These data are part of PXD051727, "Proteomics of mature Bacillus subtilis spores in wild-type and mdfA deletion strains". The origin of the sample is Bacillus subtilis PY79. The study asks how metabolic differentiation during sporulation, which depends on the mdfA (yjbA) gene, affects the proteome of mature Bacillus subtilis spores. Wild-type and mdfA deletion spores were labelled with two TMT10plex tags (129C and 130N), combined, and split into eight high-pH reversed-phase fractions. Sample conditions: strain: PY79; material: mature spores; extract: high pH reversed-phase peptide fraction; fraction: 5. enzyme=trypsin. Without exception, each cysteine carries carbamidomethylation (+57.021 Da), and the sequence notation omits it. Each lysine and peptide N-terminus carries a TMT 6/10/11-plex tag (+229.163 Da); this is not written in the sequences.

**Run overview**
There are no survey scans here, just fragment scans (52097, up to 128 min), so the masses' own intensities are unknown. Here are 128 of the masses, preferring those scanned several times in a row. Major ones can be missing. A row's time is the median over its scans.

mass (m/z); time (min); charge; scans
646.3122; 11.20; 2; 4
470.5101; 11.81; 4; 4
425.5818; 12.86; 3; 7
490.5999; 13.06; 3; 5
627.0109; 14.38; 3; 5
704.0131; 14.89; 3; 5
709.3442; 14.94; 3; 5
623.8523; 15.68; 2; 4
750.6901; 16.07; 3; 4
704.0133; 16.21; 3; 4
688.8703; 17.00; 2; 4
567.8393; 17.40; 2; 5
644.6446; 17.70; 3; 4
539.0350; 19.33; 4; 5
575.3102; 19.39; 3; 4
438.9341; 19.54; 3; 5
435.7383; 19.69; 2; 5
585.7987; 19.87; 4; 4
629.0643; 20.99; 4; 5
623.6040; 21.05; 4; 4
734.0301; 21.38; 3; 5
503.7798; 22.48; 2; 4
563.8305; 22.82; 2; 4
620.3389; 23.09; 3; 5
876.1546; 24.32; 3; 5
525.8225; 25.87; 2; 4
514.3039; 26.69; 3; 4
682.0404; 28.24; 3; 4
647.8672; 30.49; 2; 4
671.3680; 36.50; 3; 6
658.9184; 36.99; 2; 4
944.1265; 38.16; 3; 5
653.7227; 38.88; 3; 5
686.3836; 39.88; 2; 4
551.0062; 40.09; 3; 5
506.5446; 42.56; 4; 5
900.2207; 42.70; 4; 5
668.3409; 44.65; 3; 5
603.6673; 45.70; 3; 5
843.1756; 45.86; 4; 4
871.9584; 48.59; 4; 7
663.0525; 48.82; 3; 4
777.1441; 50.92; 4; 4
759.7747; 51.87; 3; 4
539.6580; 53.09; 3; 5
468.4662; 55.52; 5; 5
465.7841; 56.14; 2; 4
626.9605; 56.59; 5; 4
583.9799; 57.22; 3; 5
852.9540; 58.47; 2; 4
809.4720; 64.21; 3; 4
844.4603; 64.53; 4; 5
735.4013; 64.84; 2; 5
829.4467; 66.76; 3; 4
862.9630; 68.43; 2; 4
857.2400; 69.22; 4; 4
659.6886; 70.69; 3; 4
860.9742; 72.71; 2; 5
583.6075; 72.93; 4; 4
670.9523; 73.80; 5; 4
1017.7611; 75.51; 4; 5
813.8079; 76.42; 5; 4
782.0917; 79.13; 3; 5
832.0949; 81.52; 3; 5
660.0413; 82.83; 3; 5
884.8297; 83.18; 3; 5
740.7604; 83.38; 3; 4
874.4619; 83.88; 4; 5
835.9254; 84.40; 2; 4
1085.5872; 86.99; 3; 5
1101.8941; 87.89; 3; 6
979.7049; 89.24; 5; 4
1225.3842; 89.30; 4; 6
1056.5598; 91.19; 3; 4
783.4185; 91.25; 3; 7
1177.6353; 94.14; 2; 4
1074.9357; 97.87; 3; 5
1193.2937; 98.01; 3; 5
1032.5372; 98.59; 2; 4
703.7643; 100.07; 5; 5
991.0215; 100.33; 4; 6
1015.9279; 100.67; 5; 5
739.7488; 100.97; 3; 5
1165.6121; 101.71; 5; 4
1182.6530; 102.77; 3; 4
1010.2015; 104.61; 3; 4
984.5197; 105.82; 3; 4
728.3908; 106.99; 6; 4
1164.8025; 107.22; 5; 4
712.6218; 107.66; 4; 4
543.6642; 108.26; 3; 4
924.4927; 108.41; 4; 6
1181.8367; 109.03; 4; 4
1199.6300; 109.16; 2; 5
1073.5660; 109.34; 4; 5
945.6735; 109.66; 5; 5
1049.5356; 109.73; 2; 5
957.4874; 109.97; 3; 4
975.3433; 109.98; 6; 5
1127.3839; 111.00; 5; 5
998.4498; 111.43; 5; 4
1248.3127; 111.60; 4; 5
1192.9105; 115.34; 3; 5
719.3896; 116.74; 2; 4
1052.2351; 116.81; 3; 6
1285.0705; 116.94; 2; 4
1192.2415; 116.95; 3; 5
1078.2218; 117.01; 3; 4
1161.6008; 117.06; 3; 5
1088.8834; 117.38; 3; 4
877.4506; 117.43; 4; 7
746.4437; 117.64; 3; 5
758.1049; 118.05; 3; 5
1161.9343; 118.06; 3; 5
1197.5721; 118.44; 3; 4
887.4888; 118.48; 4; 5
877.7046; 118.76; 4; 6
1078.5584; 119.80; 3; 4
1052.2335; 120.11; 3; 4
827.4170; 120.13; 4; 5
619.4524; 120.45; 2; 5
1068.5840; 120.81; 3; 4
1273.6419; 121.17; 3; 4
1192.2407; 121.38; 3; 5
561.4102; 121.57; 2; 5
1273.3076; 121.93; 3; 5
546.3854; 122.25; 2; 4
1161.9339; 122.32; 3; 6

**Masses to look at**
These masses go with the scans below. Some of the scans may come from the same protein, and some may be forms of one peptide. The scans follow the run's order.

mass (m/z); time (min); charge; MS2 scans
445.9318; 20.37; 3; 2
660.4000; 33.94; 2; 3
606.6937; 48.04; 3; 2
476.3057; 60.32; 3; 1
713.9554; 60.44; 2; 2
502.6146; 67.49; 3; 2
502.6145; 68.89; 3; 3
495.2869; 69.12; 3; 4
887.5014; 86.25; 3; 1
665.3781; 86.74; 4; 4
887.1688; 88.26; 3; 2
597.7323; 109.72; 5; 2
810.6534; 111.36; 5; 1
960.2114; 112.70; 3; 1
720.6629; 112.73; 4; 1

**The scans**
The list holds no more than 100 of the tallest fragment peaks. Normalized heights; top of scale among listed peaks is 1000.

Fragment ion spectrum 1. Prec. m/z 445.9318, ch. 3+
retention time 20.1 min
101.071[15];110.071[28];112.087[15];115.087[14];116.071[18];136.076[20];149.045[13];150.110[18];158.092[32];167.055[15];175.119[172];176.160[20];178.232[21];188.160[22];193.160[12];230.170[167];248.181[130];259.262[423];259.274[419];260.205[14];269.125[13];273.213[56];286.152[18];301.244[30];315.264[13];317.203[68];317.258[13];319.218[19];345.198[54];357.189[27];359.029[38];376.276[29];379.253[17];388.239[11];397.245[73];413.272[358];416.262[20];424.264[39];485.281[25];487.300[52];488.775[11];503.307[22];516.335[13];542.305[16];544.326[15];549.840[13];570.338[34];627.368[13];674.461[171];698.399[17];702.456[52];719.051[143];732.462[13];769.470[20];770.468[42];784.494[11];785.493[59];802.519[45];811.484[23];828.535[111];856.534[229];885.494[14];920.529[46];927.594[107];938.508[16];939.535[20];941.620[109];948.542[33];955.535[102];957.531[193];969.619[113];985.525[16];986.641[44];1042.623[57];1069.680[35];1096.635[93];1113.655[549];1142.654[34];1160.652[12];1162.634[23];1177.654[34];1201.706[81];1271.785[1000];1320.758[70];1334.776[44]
Interpreted peaks: b4-64 at 856.534 | y1 at 175.119 | a2 at 674.461 | whole tag at 230.170 | b5-64 at 969.619 | y6-64 at 927.594 | a1 at 317.203 | b3-64 at 785.493 | b1 at 345.198 | y4 at 487.300 | b2 at 702.456 | b4 at 920.529 | y5-64 at 570.338 | y1-17 at 158.092 | y3 at 416.262 | y2-17 at 286.152 | immonium R-17 at 112.087 | immonium Q at 101.071
Best match: DKM[Oxidation]ALQR
Estimated confidence: moderate, 75%
Alternatives: another sequence or form [very weak, 25%]

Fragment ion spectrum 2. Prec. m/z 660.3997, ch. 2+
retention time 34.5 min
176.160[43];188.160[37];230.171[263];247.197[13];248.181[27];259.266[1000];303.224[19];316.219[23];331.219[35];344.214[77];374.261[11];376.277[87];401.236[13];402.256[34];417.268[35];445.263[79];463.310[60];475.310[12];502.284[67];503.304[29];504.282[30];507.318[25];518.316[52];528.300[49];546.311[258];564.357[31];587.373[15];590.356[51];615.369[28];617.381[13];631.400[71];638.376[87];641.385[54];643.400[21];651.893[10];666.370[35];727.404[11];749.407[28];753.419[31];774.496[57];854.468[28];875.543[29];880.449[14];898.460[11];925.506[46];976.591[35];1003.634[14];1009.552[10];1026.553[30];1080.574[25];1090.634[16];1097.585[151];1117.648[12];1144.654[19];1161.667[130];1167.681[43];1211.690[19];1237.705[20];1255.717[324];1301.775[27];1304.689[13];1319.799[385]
Interpreted peaks: p at 1319.799 | whole tag at 230.171 | b3 at 546.311 | y1 at 376.277 | b2 at 445.263 | b1 at 344.214 | y2 at 463.310 | y5 at 774.496 | b4-18 at 641.385 | a3 at 518.316 | b3-18 at 528.300 | a2 at 417.268 | y7 at 976.591 | y3 at 564.357 | y6 at 875.543 | a1 at 316.219 | y4-18 at 643.400 | p-17(2+) at 651.893
Best match: NTTIPTSK
Estimated confidence: very strong, 99%

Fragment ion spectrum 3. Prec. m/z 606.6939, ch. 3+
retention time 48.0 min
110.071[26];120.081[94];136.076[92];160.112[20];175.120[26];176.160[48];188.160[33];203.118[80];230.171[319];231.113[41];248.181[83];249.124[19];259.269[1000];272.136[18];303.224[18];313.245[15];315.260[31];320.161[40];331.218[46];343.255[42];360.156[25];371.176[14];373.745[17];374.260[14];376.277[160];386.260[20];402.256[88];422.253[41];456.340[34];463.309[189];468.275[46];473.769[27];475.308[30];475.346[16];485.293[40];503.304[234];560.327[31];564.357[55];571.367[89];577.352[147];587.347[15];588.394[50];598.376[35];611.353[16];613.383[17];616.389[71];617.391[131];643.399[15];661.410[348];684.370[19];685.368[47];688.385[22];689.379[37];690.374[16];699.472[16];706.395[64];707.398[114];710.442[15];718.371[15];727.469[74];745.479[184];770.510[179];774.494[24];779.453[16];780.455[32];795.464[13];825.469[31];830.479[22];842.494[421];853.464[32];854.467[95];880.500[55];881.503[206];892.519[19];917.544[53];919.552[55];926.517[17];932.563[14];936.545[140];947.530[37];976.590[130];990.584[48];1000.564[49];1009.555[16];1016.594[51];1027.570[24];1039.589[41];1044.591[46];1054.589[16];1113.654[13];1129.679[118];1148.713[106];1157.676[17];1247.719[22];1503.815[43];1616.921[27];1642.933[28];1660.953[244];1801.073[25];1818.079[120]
Relative to scan 2, this peptide measures about 498.28 Da heavier. Recurring here: scan 2's y1, y2, y3, y5 and y7. Shifted by that mass: that scan's b1 to 842.494 (b5 here), b3 to 1044.591 (b7 here).
Interpreted peaks: b5 at 842.494 | y4 at 661.410 | whole tag at 230.171 | y2 at 463.309 | y1 at 376.277 | y7 at 976.590 | p at 1818.079 | a8 at 1129.679 | b3 at 571.367 | b4 at 727.469 | y3 at 564.357 | a7 at 1016.594 | b7 at 1044.591 | b1 at 343.255 | b2 at 456.340 | b5-17 at 825.469 | a1 at 315.260 | y5 at 774.494 | b7-17 at 1027.570 | y9 at 1247.719 | b8 at 1157.676 | b6-17 at 926.517 | a4 at 699.472 | y4-18 at 643.399 | b4-17 at 710.442
Best match: LIDRN[Deamidated]TTIPTSK
Estimated confidence: very strong, 99%

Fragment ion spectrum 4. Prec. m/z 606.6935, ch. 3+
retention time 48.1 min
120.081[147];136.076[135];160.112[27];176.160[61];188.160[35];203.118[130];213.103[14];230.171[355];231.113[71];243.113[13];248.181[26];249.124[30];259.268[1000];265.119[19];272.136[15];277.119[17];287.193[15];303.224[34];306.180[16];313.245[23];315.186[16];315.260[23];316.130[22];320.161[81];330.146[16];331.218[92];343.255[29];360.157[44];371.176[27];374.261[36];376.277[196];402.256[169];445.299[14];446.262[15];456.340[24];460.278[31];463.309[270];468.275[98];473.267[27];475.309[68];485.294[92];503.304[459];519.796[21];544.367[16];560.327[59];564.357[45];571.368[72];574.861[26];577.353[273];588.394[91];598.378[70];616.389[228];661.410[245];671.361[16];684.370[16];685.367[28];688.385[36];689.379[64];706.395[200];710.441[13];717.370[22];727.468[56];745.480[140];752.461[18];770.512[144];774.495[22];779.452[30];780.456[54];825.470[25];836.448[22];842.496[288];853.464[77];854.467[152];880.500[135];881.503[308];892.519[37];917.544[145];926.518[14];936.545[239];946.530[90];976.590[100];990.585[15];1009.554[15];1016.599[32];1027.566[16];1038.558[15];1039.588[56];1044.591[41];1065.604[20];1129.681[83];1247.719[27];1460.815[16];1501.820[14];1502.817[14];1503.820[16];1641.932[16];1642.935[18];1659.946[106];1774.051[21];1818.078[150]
Same precursor as scan 3 and at about the same time. The peaks in common include that scan's b7, y1, y2, y3, y4, y5, y7 and y9.
Interpreted peaks: whole tag at 230.171 | b5 at 842.496 | y2 at 463.309 | y4 at 661.410 | y1 at 376.277 | p at 1818.078 | y7 at 976.590 | b3 at 571.368 | b4 at 727.468 | y3 at 564.357 | b7 at 1044.591 | a7 at 1016.599 | b1 at 343.255 | y9 at 1247.719 | b5-17 at 825.470 | b2 at 456.340 | a1 at 315.260 | y5 at 774.495 | b7-17 at 1027.566 | b6-17 at 926.518 | y2-18 at 445.299 | b4-17 at 710.441
Best match: LIDRN[Deamidated]TTIPTSK
Estimated confidence: very strong, 99%

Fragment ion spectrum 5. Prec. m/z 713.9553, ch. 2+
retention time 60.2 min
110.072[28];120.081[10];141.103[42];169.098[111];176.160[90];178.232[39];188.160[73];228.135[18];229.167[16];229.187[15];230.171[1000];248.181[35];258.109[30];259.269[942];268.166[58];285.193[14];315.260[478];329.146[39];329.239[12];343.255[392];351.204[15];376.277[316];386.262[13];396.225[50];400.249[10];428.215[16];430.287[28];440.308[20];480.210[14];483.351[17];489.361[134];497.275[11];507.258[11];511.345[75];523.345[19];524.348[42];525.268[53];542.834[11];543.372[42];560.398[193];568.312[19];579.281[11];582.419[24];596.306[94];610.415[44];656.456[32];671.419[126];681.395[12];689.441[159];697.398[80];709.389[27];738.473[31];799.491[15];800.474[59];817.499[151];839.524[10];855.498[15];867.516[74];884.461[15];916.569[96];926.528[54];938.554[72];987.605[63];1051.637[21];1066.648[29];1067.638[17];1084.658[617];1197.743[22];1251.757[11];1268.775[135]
Interpreted peaks: whole tag at 230.171 | y8 at 1084.658 | a1 at 315.260 | b1 at 343.255 | y1 at 376.277 | y3 at 560.398 | y4 at 689.441 | y5 at 817.499 | y2 at 489.361 | int PA at 169.098 | y6 at 916.569 | int PAVQEA at 596.306 | b3 at 511.345 | b6 at 867.516 | b7 at 938.554 | y7 at 987.605 | y5-17 at 800.474 | int PAV at 268.166 | int PAVQE at 525.268 | int PAVQ at 396.225 | b4 at 610.415 | y3-17 at 543.372 | int PA-28 at 141.103 | int QEA at 329.146 | b5 at 738.473 | int QE at 258.109 | y8-18 at 1066.648 | a4 at 582.419 | b8 at 1051.637 | b2 at 440.308 | int VQ at 228.135 | y8-17 at 1067.638 | a3 at 483.351 | int AVQE at 428.215 | y5-18 at 799.491 | y8(2+) at 542.834 | y5-18(2+) at 400.249 | a6 at 839.524
Best match: IPAVQEAIK
Estimated confidence: very strong, 99%

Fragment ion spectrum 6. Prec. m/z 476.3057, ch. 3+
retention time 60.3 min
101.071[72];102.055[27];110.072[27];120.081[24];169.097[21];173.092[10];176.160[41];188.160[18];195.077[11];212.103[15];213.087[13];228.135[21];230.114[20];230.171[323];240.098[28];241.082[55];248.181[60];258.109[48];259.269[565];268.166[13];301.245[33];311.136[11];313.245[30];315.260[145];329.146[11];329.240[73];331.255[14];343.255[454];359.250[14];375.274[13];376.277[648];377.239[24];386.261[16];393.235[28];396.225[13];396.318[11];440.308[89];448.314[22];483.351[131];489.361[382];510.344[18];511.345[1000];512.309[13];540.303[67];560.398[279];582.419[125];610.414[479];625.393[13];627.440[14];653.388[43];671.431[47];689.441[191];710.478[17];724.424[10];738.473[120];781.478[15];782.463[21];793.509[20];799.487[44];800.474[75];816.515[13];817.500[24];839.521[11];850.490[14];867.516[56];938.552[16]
Same neutral mass as scan 5, in a different charge state and at about the same time. Recurring here: that scan's b5, b6, b7, y1, y2, y3, y4 and y5.
Interpreted peaks: b3 at 511.345 | y1 at 376.277 | b4 at 610.414 | b1 at 343.255 | y2 at 489.361 | whole tag at 230.171 | y3 at 560.398 | y4 at 689.441 | a1 at 315.260 | a3 at 483.351 | a4 at 582.419 | b5 at 738.473 | b2 at 440.308 | y5-17 at 800.474 | immonium Q at 101.071 | b6 at 867.516 | int QE at 258.109 | y4-18 at 671.431 | y5-18 at 799.487 | int QE-18 at 240.098 | immonium E at 102.055 | y5 at 817.500 | int VQ at 228.135 | int PA at 169.097 | int QE-28 at 230.114 | a5 at 710.478 | b7 at 938.552 | b6-17 at 850.490 | y1-17 at 359.250 | int PAVQ at 396.225 | int PAV at 268.166 | int QEA-18 at 311.136 | a6 at 839.521 | int QEA at 329.146
Best match: IPAVQEAIK
Estimated confidence: very strong, 99%

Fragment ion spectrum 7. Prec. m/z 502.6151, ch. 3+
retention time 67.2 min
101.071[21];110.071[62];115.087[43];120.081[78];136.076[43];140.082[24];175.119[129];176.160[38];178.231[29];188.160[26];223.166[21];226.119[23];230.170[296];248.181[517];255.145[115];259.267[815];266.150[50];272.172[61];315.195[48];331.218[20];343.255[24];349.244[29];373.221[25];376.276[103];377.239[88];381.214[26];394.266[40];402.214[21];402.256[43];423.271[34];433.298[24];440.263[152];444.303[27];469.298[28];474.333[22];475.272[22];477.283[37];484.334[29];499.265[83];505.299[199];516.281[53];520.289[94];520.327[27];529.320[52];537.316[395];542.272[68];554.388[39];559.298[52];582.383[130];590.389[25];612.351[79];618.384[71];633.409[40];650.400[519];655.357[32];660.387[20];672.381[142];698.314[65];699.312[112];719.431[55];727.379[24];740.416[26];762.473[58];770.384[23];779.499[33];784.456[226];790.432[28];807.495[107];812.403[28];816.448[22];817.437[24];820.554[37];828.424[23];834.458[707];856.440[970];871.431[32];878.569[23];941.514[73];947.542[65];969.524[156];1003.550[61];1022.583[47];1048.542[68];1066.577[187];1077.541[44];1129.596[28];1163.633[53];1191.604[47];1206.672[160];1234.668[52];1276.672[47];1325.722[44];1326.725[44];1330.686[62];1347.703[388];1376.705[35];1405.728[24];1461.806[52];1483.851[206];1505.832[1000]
Interpreted peaks: p at 1505.832 | b5 at 856.440 | y6 at 650.400 | y5 at 537.316 | whole tag at 230.170 | b2 at 505.299 | b7 at 1066.577 | a9 at 1206.672 | b6 at 969.524 | y4 at 440.263 | y1 at 175.119 | y2-17 at 255.145 | y5-17 at 520.289 | b1 at 377.239 | immonium F at 120.081 | b3 at 618.384 | y2 at 272.172 | b4 at 719.431 | b8 at 1163.633 | b9 at 1234.668 | int PPA at 266.150 | y8-17 at 871.431 | a1 at 349.244 | y10 at 1129.596 | a3 at 590.389 | y7-17 at 770.384 | immonium Q at 101.071
Best match: FQLTDIPPAPR with a sodium ion in place of a proton (+21.982 Da); the site is not settled
Estimated confidence: strong, 90%

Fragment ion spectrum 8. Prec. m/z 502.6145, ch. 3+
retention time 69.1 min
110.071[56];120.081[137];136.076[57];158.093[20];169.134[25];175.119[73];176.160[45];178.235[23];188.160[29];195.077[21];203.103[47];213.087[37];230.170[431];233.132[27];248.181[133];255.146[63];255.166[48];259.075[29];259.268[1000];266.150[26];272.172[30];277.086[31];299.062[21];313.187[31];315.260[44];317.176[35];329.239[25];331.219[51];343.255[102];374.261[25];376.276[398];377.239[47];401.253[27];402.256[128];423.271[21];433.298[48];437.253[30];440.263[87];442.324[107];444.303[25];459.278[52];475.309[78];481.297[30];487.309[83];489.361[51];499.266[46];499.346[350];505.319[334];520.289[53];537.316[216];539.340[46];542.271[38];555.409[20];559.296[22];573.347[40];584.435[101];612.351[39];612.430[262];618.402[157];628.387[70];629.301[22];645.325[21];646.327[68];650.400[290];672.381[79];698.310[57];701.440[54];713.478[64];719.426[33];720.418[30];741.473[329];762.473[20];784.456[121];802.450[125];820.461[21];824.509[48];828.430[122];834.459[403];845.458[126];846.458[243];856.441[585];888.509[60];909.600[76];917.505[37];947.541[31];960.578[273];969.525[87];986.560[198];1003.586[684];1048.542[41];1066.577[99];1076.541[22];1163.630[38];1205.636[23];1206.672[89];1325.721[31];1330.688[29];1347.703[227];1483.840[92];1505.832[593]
Same precursor as scan 7, but 2 min later. Recurring here: scan 7's b6, b7, b8, y1, y2, y4, y5 and y6.
Interpreted peaks: p at 1505.832 | b5 at 856.441 | whole tag at 230.170 | y6 at 650.400 | y5 at 537.316 | immonium F at 120.081 | b7 at 1066.577 | y4 at 440.263 | b6 at 969.525 | y1 at 175.119 | y2-17 at 255.146 | y5-17 at 520.289 | b1 at 377.239 | b8 at 1163.630 | b4 at 719.426 | y2 at 272.172 | y1-17 at 158.093
Best match: FQLTDIPPAPR, carrying a sodium ion in place of a proton (+21.982 Da) at an undetermined site
Estimated confidence: strong, 90%

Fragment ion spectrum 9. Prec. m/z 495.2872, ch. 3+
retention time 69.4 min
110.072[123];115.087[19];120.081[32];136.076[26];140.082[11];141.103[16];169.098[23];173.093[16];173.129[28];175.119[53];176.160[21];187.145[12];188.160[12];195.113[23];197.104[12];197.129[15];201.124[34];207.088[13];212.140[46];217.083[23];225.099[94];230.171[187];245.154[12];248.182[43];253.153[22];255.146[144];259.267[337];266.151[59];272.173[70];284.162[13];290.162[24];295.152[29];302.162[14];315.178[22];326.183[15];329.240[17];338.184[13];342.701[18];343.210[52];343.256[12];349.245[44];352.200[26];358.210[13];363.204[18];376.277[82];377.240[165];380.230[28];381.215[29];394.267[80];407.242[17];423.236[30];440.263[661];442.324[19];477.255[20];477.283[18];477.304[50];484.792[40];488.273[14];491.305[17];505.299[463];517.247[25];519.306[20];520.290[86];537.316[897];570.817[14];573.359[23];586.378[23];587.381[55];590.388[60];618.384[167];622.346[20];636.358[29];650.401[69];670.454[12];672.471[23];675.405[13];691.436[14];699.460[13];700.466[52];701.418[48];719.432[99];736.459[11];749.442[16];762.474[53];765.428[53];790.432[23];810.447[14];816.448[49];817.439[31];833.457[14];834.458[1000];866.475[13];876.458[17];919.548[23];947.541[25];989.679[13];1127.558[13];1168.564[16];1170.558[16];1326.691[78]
Compared with scan 8, the neutral mass is about 21.98 Da lighter. Recurring here: that scan's b1, b4, y1, y2, y4, y5 and y6. Shifted by that mass: scan 8's b5 to 834.458, b6 to 947.541.
Interpreted peaks: b5 at 834.458 | y5 at 537.316 | y4 at 440.263 | b2 at 505.299 | whole tag at 230.171 | b3 at 618.384 | b1 at 377.240 | y2-17 at 255.146 | b4 at 719.432 | y5-17 at 520.290 | y2 at 272.173 | y6 at 650.401 | a3 at 590.388 | int PPA at 266.151 | y7 at 765.428 | y1 at 175.119 | y3 at 343.210 | a2 at 477.304 | b5-18 at 816.448 | b4-18 at 701.418 | a1 at 349.245 | immonium F at 120.081 | b5-17 at 817.439 | y4-17 at 423.236 | b6 at 947.541 | a6 at 919.548 | int TD at 217.083 | int PP at 195.113 | int PA at 169.098 | int PPAP at 363.204 | int PA-28 at 141.103 | y3-17 at 326.183 | b2-17 at 488.273 | a4 at 691.436 | y8 at 866.475
Best match: FQLTDIPPAPR
Estimated confidence: very strong, 99%

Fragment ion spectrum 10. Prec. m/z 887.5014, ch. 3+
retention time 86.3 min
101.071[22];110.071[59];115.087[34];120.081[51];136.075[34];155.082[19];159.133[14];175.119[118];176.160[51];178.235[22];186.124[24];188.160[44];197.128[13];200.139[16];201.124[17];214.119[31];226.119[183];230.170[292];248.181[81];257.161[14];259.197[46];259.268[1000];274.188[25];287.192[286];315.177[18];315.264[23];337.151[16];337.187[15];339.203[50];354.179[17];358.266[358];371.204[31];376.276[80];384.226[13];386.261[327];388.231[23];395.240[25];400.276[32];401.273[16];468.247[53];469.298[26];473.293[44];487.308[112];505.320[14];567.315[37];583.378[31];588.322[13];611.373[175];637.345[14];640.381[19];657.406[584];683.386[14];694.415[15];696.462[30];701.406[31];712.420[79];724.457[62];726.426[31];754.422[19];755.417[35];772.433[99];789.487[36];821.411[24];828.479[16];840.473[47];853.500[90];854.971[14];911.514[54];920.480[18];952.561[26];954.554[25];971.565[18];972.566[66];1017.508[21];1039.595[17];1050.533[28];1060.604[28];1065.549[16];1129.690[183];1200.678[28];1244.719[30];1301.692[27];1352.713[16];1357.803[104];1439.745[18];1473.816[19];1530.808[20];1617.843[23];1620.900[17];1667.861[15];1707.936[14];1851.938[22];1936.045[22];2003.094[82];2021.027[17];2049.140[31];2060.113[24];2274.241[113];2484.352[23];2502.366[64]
Interpreted peaks: y6 at 657.406 | a2 at 358.266 | b2 at 386.261 | whole tag at 230.170 | b1 at 287.192 | int PQ at 226.119 | y8 at 1129.690 | b4 at 611.373 | y1 at 175.119 | y10 at 1357.803 | y7 at 772.433 | b6 at 853.500 | b5 at 724.457 | int PQIE at 468.247 | immonium F at 120.081 | int PQI at 339.203 | a1 at 259.197 | int DK at 473.293 | int PQIEV at 567.315 | y3-17 at 371.204 | int DIDK at 701.406 | a4 at 583.378 | int VN at 214.119 | a5 at 696.462 | y9 at 1244.719 | b10 at 1301.692 | b7 at 952.561 | y2 at 274.188 | int VN-28 at 186.124 | y3 at 388.231 | immonium Q at 101.071 | y6-17 at 640.381 | b8 at 1039.595 | y2-17 at 257.161 | int DKN[Deamidated] at 588.322 | int VP at 197.128 | int GIVN at 384.226
Best match: GVPQIEVSFDIDKN[Deamidated]GIVNVR isolated at M+2
Estimated confidence: strong, 90%

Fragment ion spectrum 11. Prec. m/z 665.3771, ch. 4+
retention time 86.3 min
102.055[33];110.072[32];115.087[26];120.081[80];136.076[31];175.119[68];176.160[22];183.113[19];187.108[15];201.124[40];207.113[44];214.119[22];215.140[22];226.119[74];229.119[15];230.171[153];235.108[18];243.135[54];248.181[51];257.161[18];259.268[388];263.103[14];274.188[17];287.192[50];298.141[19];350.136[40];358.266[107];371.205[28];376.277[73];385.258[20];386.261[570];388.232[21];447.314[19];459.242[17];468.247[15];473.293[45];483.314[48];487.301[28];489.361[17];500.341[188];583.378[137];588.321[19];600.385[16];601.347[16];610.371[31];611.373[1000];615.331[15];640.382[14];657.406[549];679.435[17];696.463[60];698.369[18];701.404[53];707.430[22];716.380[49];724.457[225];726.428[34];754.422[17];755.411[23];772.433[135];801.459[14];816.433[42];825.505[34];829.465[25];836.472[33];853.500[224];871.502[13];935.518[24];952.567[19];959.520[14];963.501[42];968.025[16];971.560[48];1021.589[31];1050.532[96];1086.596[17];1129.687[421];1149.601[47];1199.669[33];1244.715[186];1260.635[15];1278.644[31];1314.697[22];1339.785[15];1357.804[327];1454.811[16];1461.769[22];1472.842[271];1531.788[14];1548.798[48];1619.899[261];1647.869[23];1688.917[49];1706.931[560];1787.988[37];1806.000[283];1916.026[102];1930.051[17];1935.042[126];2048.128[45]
Interpreted peaks: b4 at 611.373 | b2 at 386.261 | y13 at 1706.931 | y6 at 657.406 | y8 at 1129.687 | y10 at 1357.804 | y14 at 1806.000 | y11 at 1472.842 | y12 at 1619.899 | b5 at 724.457 | b6 at 853.500 | y9 at 1244.715 | whole tag at 230.171 | a4 at 583.378 | y7 at 772.433 | y15 at 1935.042 | a2 at 358.266 | immonium F at 120.081 | int PQ at 226.119 | y1 at 175.119 | a5 at 696.463 | int IE at 243.135 | int DIDK at 701.404 | b1 at 287.192 | y13-18 at 1688.917 | b3 at 483.314 | y16 at 2048.128 | int DK at 473.293 | int SF-28 at 207.113 | int SFD at 350.136 | int EV-28 at 201.124 | y14-18 at 1787.988 | a6 at 825.505 | immonium E at 102.055 | b6-17 at 836.472 | b8-18 at 1021.589 | y4 at 487.301 | y3-17 at 371.205 | b13-17(2+) at 935.518 | y7-17 at 755.411 | b5-17 at 707.430 | int VN at 214.119 | int IE-28 at 215.140 | y3 at 388.232 | b7 at 952.567 | int DKN[Deamidated] at 588.321 | int SF at 235.108 | y2-17 at 257.161 | b16(2+) at 1086.596 | y2 at 274.188 | y5 at 600.385 | y11-18 at 1454.811 | y15(2+) at 968.025 | int VS at 187.108 | int PQIE at 468.247 | int EV at 229.119 | y10-18 at 1339.785 | y6-17 at 640.382 | int FD at 263.103 | y15-17(2+) at 959.520
Best match: GVPQIEVSFDIDKN[Deamidated]GIVNVR
Estimated confidence: very strong, 99%

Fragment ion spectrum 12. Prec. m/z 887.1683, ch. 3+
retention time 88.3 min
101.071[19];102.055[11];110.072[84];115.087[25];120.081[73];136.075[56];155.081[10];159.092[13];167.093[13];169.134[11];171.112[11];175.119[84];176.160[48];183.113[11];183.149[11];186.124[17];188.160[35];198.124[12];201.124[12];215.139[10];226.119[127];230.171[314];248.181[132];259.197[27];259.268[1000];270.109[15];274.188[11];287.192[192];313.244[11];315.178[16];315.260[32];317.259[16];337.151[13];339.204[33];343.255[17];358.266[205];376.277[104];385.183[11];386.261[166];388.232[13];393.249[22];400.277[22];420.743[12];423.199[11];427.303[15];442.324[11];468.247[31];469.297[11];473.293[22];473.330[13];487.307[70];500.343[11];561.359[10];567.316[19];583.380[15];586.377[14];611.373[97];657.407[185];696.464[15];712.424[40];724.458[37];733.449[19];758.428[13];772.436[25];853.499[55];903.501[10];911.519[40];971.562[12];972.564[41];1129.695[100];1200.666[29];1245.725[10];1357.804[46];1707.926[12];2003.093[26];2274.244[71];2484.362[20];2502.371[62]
Interpreted peaks: whole tag at 230.171 | a2 at 358.266 | b1 at 287.192 | y6 at 657.407 | b2 at 386.261 | y8 at 1129.695 | b4 at 611.373 | y1 at 175.119 | immonium F at 120.081 | b6 at 853.499 | y10 at 1357.804 | b5 at 724.458 | int PQI at 339.204 | int PQIE at 468.247 | a1 at 259.197 | y7 at 772.436 | b19 at 2484.362 | int PQIEV at 567.316 | immonium Q at 101.071 | a5 at 696.464 | a4 at 583.380 | int IDK at 586.377 | y3 at 388.232 | y2 at 274.188 | immonium E at 102.055 | y14(2+) at 903.501
Best match: GVPQIEVSFDIDKN[Deamidated]GIVNVR isolated at M+1
Estimated confidence: strong, 90%

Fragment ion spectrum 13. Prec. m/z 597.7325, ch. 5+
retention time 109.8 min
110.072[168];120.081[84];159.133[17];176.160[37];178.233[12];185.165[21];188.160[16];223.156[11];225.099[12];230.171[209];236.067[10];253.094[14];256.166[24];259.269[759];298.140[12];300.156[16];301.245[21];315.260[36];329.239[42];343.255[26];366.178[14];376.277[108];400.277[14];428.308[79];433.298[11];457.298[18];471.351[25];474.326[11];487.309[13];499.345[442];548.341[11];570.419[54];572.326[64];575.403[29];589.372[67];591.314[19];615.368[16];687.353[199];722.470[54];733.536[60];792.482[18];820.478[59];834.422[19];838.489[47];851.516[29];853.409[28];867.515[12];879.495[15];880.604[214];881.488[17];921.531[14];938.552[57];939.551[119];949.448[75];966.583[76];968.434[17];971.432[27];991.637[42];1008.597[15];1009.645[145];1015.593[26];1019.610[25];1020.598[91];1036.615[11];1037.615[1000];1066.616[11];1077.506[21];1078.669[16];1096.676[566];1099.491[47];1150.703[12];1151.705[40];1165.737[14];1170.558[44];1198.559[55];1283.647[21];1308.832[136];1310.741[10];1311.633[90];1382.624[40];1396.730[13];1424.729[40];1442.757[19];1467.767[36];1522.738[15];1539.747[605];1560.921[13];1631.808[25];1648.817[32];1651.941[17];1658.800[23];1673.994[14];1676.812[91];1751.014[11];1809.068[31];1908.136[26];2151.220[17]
Interpreted peaks: b12 at 1539.747 | y5 at 1096.676 | y3 at 880.604 | whole tag at 230.171 | b5 at 687.353 | immonium H at 110.072 | y4 at 1009.645 | y7 at 1308.832 | y1 at 376.277 | b13 at 1676.812 | b10 at 1311.633 | immonium F at 120.081 | y6-18(2+) at 589.372 | b4 at 572.326 | y2 at 733.536 | b9 at 1198.559 | b8 at 1099.491 | a9 at 1170.558 | y4-18 at 991.637 | b11 at 1424.729 | a1 at 315.260 | a13 at 1648.817 | b7 at 971.432 | b1 at 343.255 | b13-18 at 1658.800 | a10 at 1283.647 | b6 at 834.422 | b3 at 457.298 | y14 at 2151.220 | y5-18 at 1078.669 | b12-17 at 1522.738 | int IDH at 366.178 | b2 at 400.277 | y10 at 1673.994 | int DH at 253.094 | a11 at 1396.730 | y9 at 1560.921 | int DH-28 at 225.099
Best match: LGGDDFDQVIIDHLVSEFKK plus a sodium ion in place of a proton (+21.982 Da), site not determined
Estimated confidence: strong, 90%

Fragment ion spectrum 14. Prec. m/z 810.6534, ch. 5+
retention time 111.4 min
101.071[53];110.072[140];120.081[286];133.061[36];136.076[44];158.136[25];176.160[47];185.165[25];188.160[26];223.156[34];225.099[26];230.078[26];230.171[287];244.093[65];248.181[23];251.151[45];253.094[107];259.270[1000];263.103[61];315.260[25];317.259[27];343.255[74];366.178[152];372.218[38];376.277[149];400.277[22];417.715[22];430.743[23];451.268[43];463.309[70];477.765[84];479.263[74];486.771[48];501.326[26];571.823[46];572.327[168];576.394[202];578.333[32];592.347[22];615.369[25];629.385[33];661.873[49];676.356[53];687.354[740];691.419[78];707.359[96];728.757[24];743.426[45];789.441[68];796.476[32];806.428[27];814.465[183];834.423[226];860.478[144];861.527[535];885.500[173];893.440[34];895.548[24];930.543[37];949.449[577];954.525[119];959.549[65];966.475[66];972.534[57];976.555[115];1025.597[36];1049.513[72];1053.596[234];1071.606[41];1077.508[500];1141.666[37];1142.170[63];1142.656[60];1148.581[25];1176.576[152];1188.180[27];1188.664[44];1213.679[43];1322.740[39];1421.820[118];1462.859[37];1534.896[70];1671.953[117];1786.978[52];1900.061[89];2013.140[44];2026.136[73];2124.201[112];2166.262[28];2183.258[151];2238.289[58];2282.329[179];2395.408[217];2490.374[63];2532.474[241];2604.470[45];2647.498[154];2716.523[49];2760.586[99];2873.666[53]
Against scan 13, the neutral mass is about 1064.60 Da heavier. Shared peaks include scan 13's b1, b2, b4, b5, b6 and y1.
Interpreted peaks: b5 at 687.354 | b7 at 949.449 | y6 at 861.527 | b8 at 1077.508 | whole tag at 230.171 | immonium F at 120.081 | y16 at 2532.474 | b6 at 834.423 | y15 at 2395.408 | y3 at 576.394 | y14 at 2282.329 | b4 at 572.327 | y17 at 2647.498 | b9 at 1176.576 | int IDH at 366.178 | y13 at 2183.258 | y1 at 376.277 | immonium H at 110.072 | y7 at 976.555 | int DH at 253.094 | y18 at 2760.586 | y4 at 691.419 | b1 at 343.255 | int IIDH at 479.263 | a8 at 1049.513 | y2 at 463.309 | int DQ at 244.093 | y14(2+) M+1 at 1142.170 | int DF at 263.103 | immonium Q at 101.071 | y19 at 2873.666 | int HL at 251.151 | y14(2+) at 1141.666 | y9 at 1462.859 | y2-18(2+) at 223.156 | a6 at 806.428 | int GGD at 230.078 | int DH-28 at 225.099 | a9 at 1148.581 | a1 at 315.260 | b2 at 400.277
Best match: LGGDDFDQVIIDHLVSEFKKEN[Deamidated]GIDLSK
Estimated confidence: very strong, 99%

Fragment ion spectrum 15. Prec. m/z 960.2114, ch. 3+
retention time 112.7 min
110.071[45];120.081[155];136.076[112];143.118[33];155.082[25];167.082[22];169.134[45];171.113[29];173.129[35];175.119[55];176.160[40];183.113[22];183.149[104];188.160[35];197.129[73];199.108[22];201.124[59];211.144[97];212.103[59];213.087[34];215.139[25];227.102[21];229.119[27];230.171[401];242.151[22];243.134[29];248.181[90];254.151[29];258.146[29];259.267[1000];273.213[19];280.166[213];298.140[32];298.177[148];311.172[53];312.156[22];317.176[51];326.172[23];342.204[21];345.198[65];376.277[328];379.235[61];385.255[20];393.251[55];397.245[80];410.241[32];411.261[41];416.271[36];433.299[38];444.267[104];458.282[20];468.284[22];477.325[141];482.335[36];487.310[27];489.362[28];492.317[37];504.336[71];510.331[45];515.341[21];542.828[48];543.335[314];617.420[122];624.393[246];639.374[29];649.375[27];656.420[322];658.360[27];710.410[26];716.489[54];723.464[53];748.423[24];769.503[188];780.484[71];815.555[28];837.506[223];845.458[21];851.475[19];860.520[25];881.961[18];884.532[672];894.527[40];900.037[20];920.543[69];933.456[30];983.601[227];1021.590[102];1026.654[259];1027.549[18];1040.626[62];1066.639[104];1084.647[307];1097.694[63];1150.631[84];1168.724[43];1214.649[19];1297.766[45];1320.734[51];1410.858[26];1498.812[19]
Interpreted peaks: b6 at 884.532 | whole tag at 230.171 | y1 at 376.277 | b4 at 656.420 | b3 at 543.335 | b8 at 1084.647 | y3 at 624.393 | b7 at 983.601 | y6 at 837.506 | int VTP-18 at 280.166 | b5 at 769.503 | immonium F at 120.081 | int VTP at 298.177 | y2 at 477.325 | b2 at 444.267 | int PL-28 at 183.149 | b8-18 at 1066.639 | y8-64 at 1021.590 | int PL at 211.144 | y9-64 at 1150.631 | y5 at 780.484 | y7-64 at 920.543 | b1 at 345.198 | int VT at 201.124 | y4 at 723.464 | y11-64 at 1320.734 | int VTPL at 411.261 | a2 at 416.271 | int VT-28 at 173.129 | int LG-28 at 143.118 | int SLG at 258.146 | int LG at 171.113 | int IE at 243.134 | int LD at 229.119 | int IE-28 at 215.139 | int TP at 199.108 | int VT-18 at 183.113 | int PLSLG at 468.284 | a3 at 515.341 | int LLD at 342.204
Best match: DVVLLDVTPLSLGIETM[Oxidation]GGVFTK
Estimated confidence: very strong, 99%

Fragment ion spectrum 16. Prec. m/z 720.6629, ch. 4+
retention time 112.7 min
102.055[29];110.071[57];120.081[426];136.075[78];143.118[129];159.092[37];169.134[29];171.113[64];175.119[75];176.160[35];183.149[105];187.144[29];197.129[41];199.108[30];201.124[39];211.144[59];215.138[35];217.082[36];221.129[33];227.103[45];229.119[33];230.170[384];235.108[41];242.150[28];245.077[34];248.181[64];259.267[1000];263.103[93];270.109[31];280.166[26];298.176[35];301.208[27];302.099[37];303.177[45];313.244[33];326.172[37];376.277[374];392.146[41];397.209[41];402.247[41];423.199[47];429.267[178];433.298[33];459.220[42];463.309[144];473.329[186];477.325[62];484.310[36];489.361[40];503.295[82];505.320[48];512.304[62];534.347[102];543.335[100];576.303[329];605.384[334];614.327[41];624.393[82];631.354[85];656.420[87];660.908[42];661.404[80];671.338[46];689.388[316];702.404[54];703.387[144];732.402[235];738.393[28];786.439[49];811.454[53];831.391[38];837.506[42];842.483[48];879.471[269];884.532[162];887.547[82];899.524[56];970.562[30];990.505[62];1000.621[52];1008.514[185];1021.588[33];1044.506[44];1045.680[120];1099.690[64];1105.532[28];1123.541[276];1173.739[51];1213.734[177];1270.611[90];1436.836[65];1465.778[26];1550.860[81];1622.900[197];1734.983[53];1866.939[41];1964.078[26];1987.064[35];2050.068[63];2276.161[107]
Interpreted peaks: immonium F at 120.081 | whole tag at 230.170 | y1 at 376.277 | b6 at 884.532 | b3 at 543.335 | b4 at 656.420 | y3 at 624.393 | y2 at 477.325 | y6 at 837.506 | y8-64 at 1021.588 | immonium E at 102.055
Best match: DVVLLDVTPLSLGIETM[Oxidation]GGVFTK isolated at M+1
Estimated confidence: strong, 90%

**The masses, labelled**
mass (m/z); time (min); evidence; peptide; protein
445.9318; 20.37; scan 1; DKM[Oxidation]ALQR (uncertain); dnaK, if the peptide is right
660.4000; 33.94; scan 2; NTTIPTSK; dnaK
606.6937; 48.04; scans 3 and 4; LIDRN[Deamidated]TTIPTSK; dnaK
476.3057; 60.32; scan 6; IPAVQEAIK; dnaK
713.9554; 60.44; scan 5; IPAVQEAIK; dnaK
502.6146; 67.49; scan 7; FQLTDIPPAPR + a sodium ion in place of a proton (+21.982 Da) (site open); dnaK
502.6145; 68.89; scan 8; FQLTDIPPAPR with a sodium ion in place of a proton (+21.982 Da); the site is not settled; dnaK
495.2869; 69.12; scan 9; FQLTDIPPAPR; dnaK
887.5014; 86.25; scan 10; GVPQIEVSFDIDKN[Deamidated]GIVNVR isolated at M+2; dnaK
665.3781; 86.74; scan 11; GVPQIEVSFDIDKN[Deamidated]GIVNVR; dnaK
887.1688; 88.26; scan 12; GVPQIEVSFDIDKN[Deamidated]GIVNVR isolated at M+1; dnaK
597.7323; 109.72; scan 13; LGGDDFDQVIIDHLVSEFKK, carrying a sodium ion in place of a proton (+21.982 Da) at an undetermined site; dnaK
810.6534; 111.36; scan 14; LGGDDFDQVIIDHLVSEFKKEN[Deamidated]GIDLSK; dnaK
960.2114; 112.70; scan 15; DVVLLDVTPLSLGIETM[Oxidation]GGVFTK; dnaK
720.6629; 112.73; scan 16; DVVLLDVTPLSLGIETM[Oxidation]GGVFTK isolated at M+1; dnaK

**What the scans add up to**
- Scans 2, 3, 4, 5, 6, 7, 8, 9, 10, 11, 12, 13, 14, 15 and 16: 8 peptides of Chaperone protein DnaK (dnaK, P17820). These scans cover residues 197-224, 316-324, 358-392 and 427-457 of its 611 residues. Scan 1 may belong here too.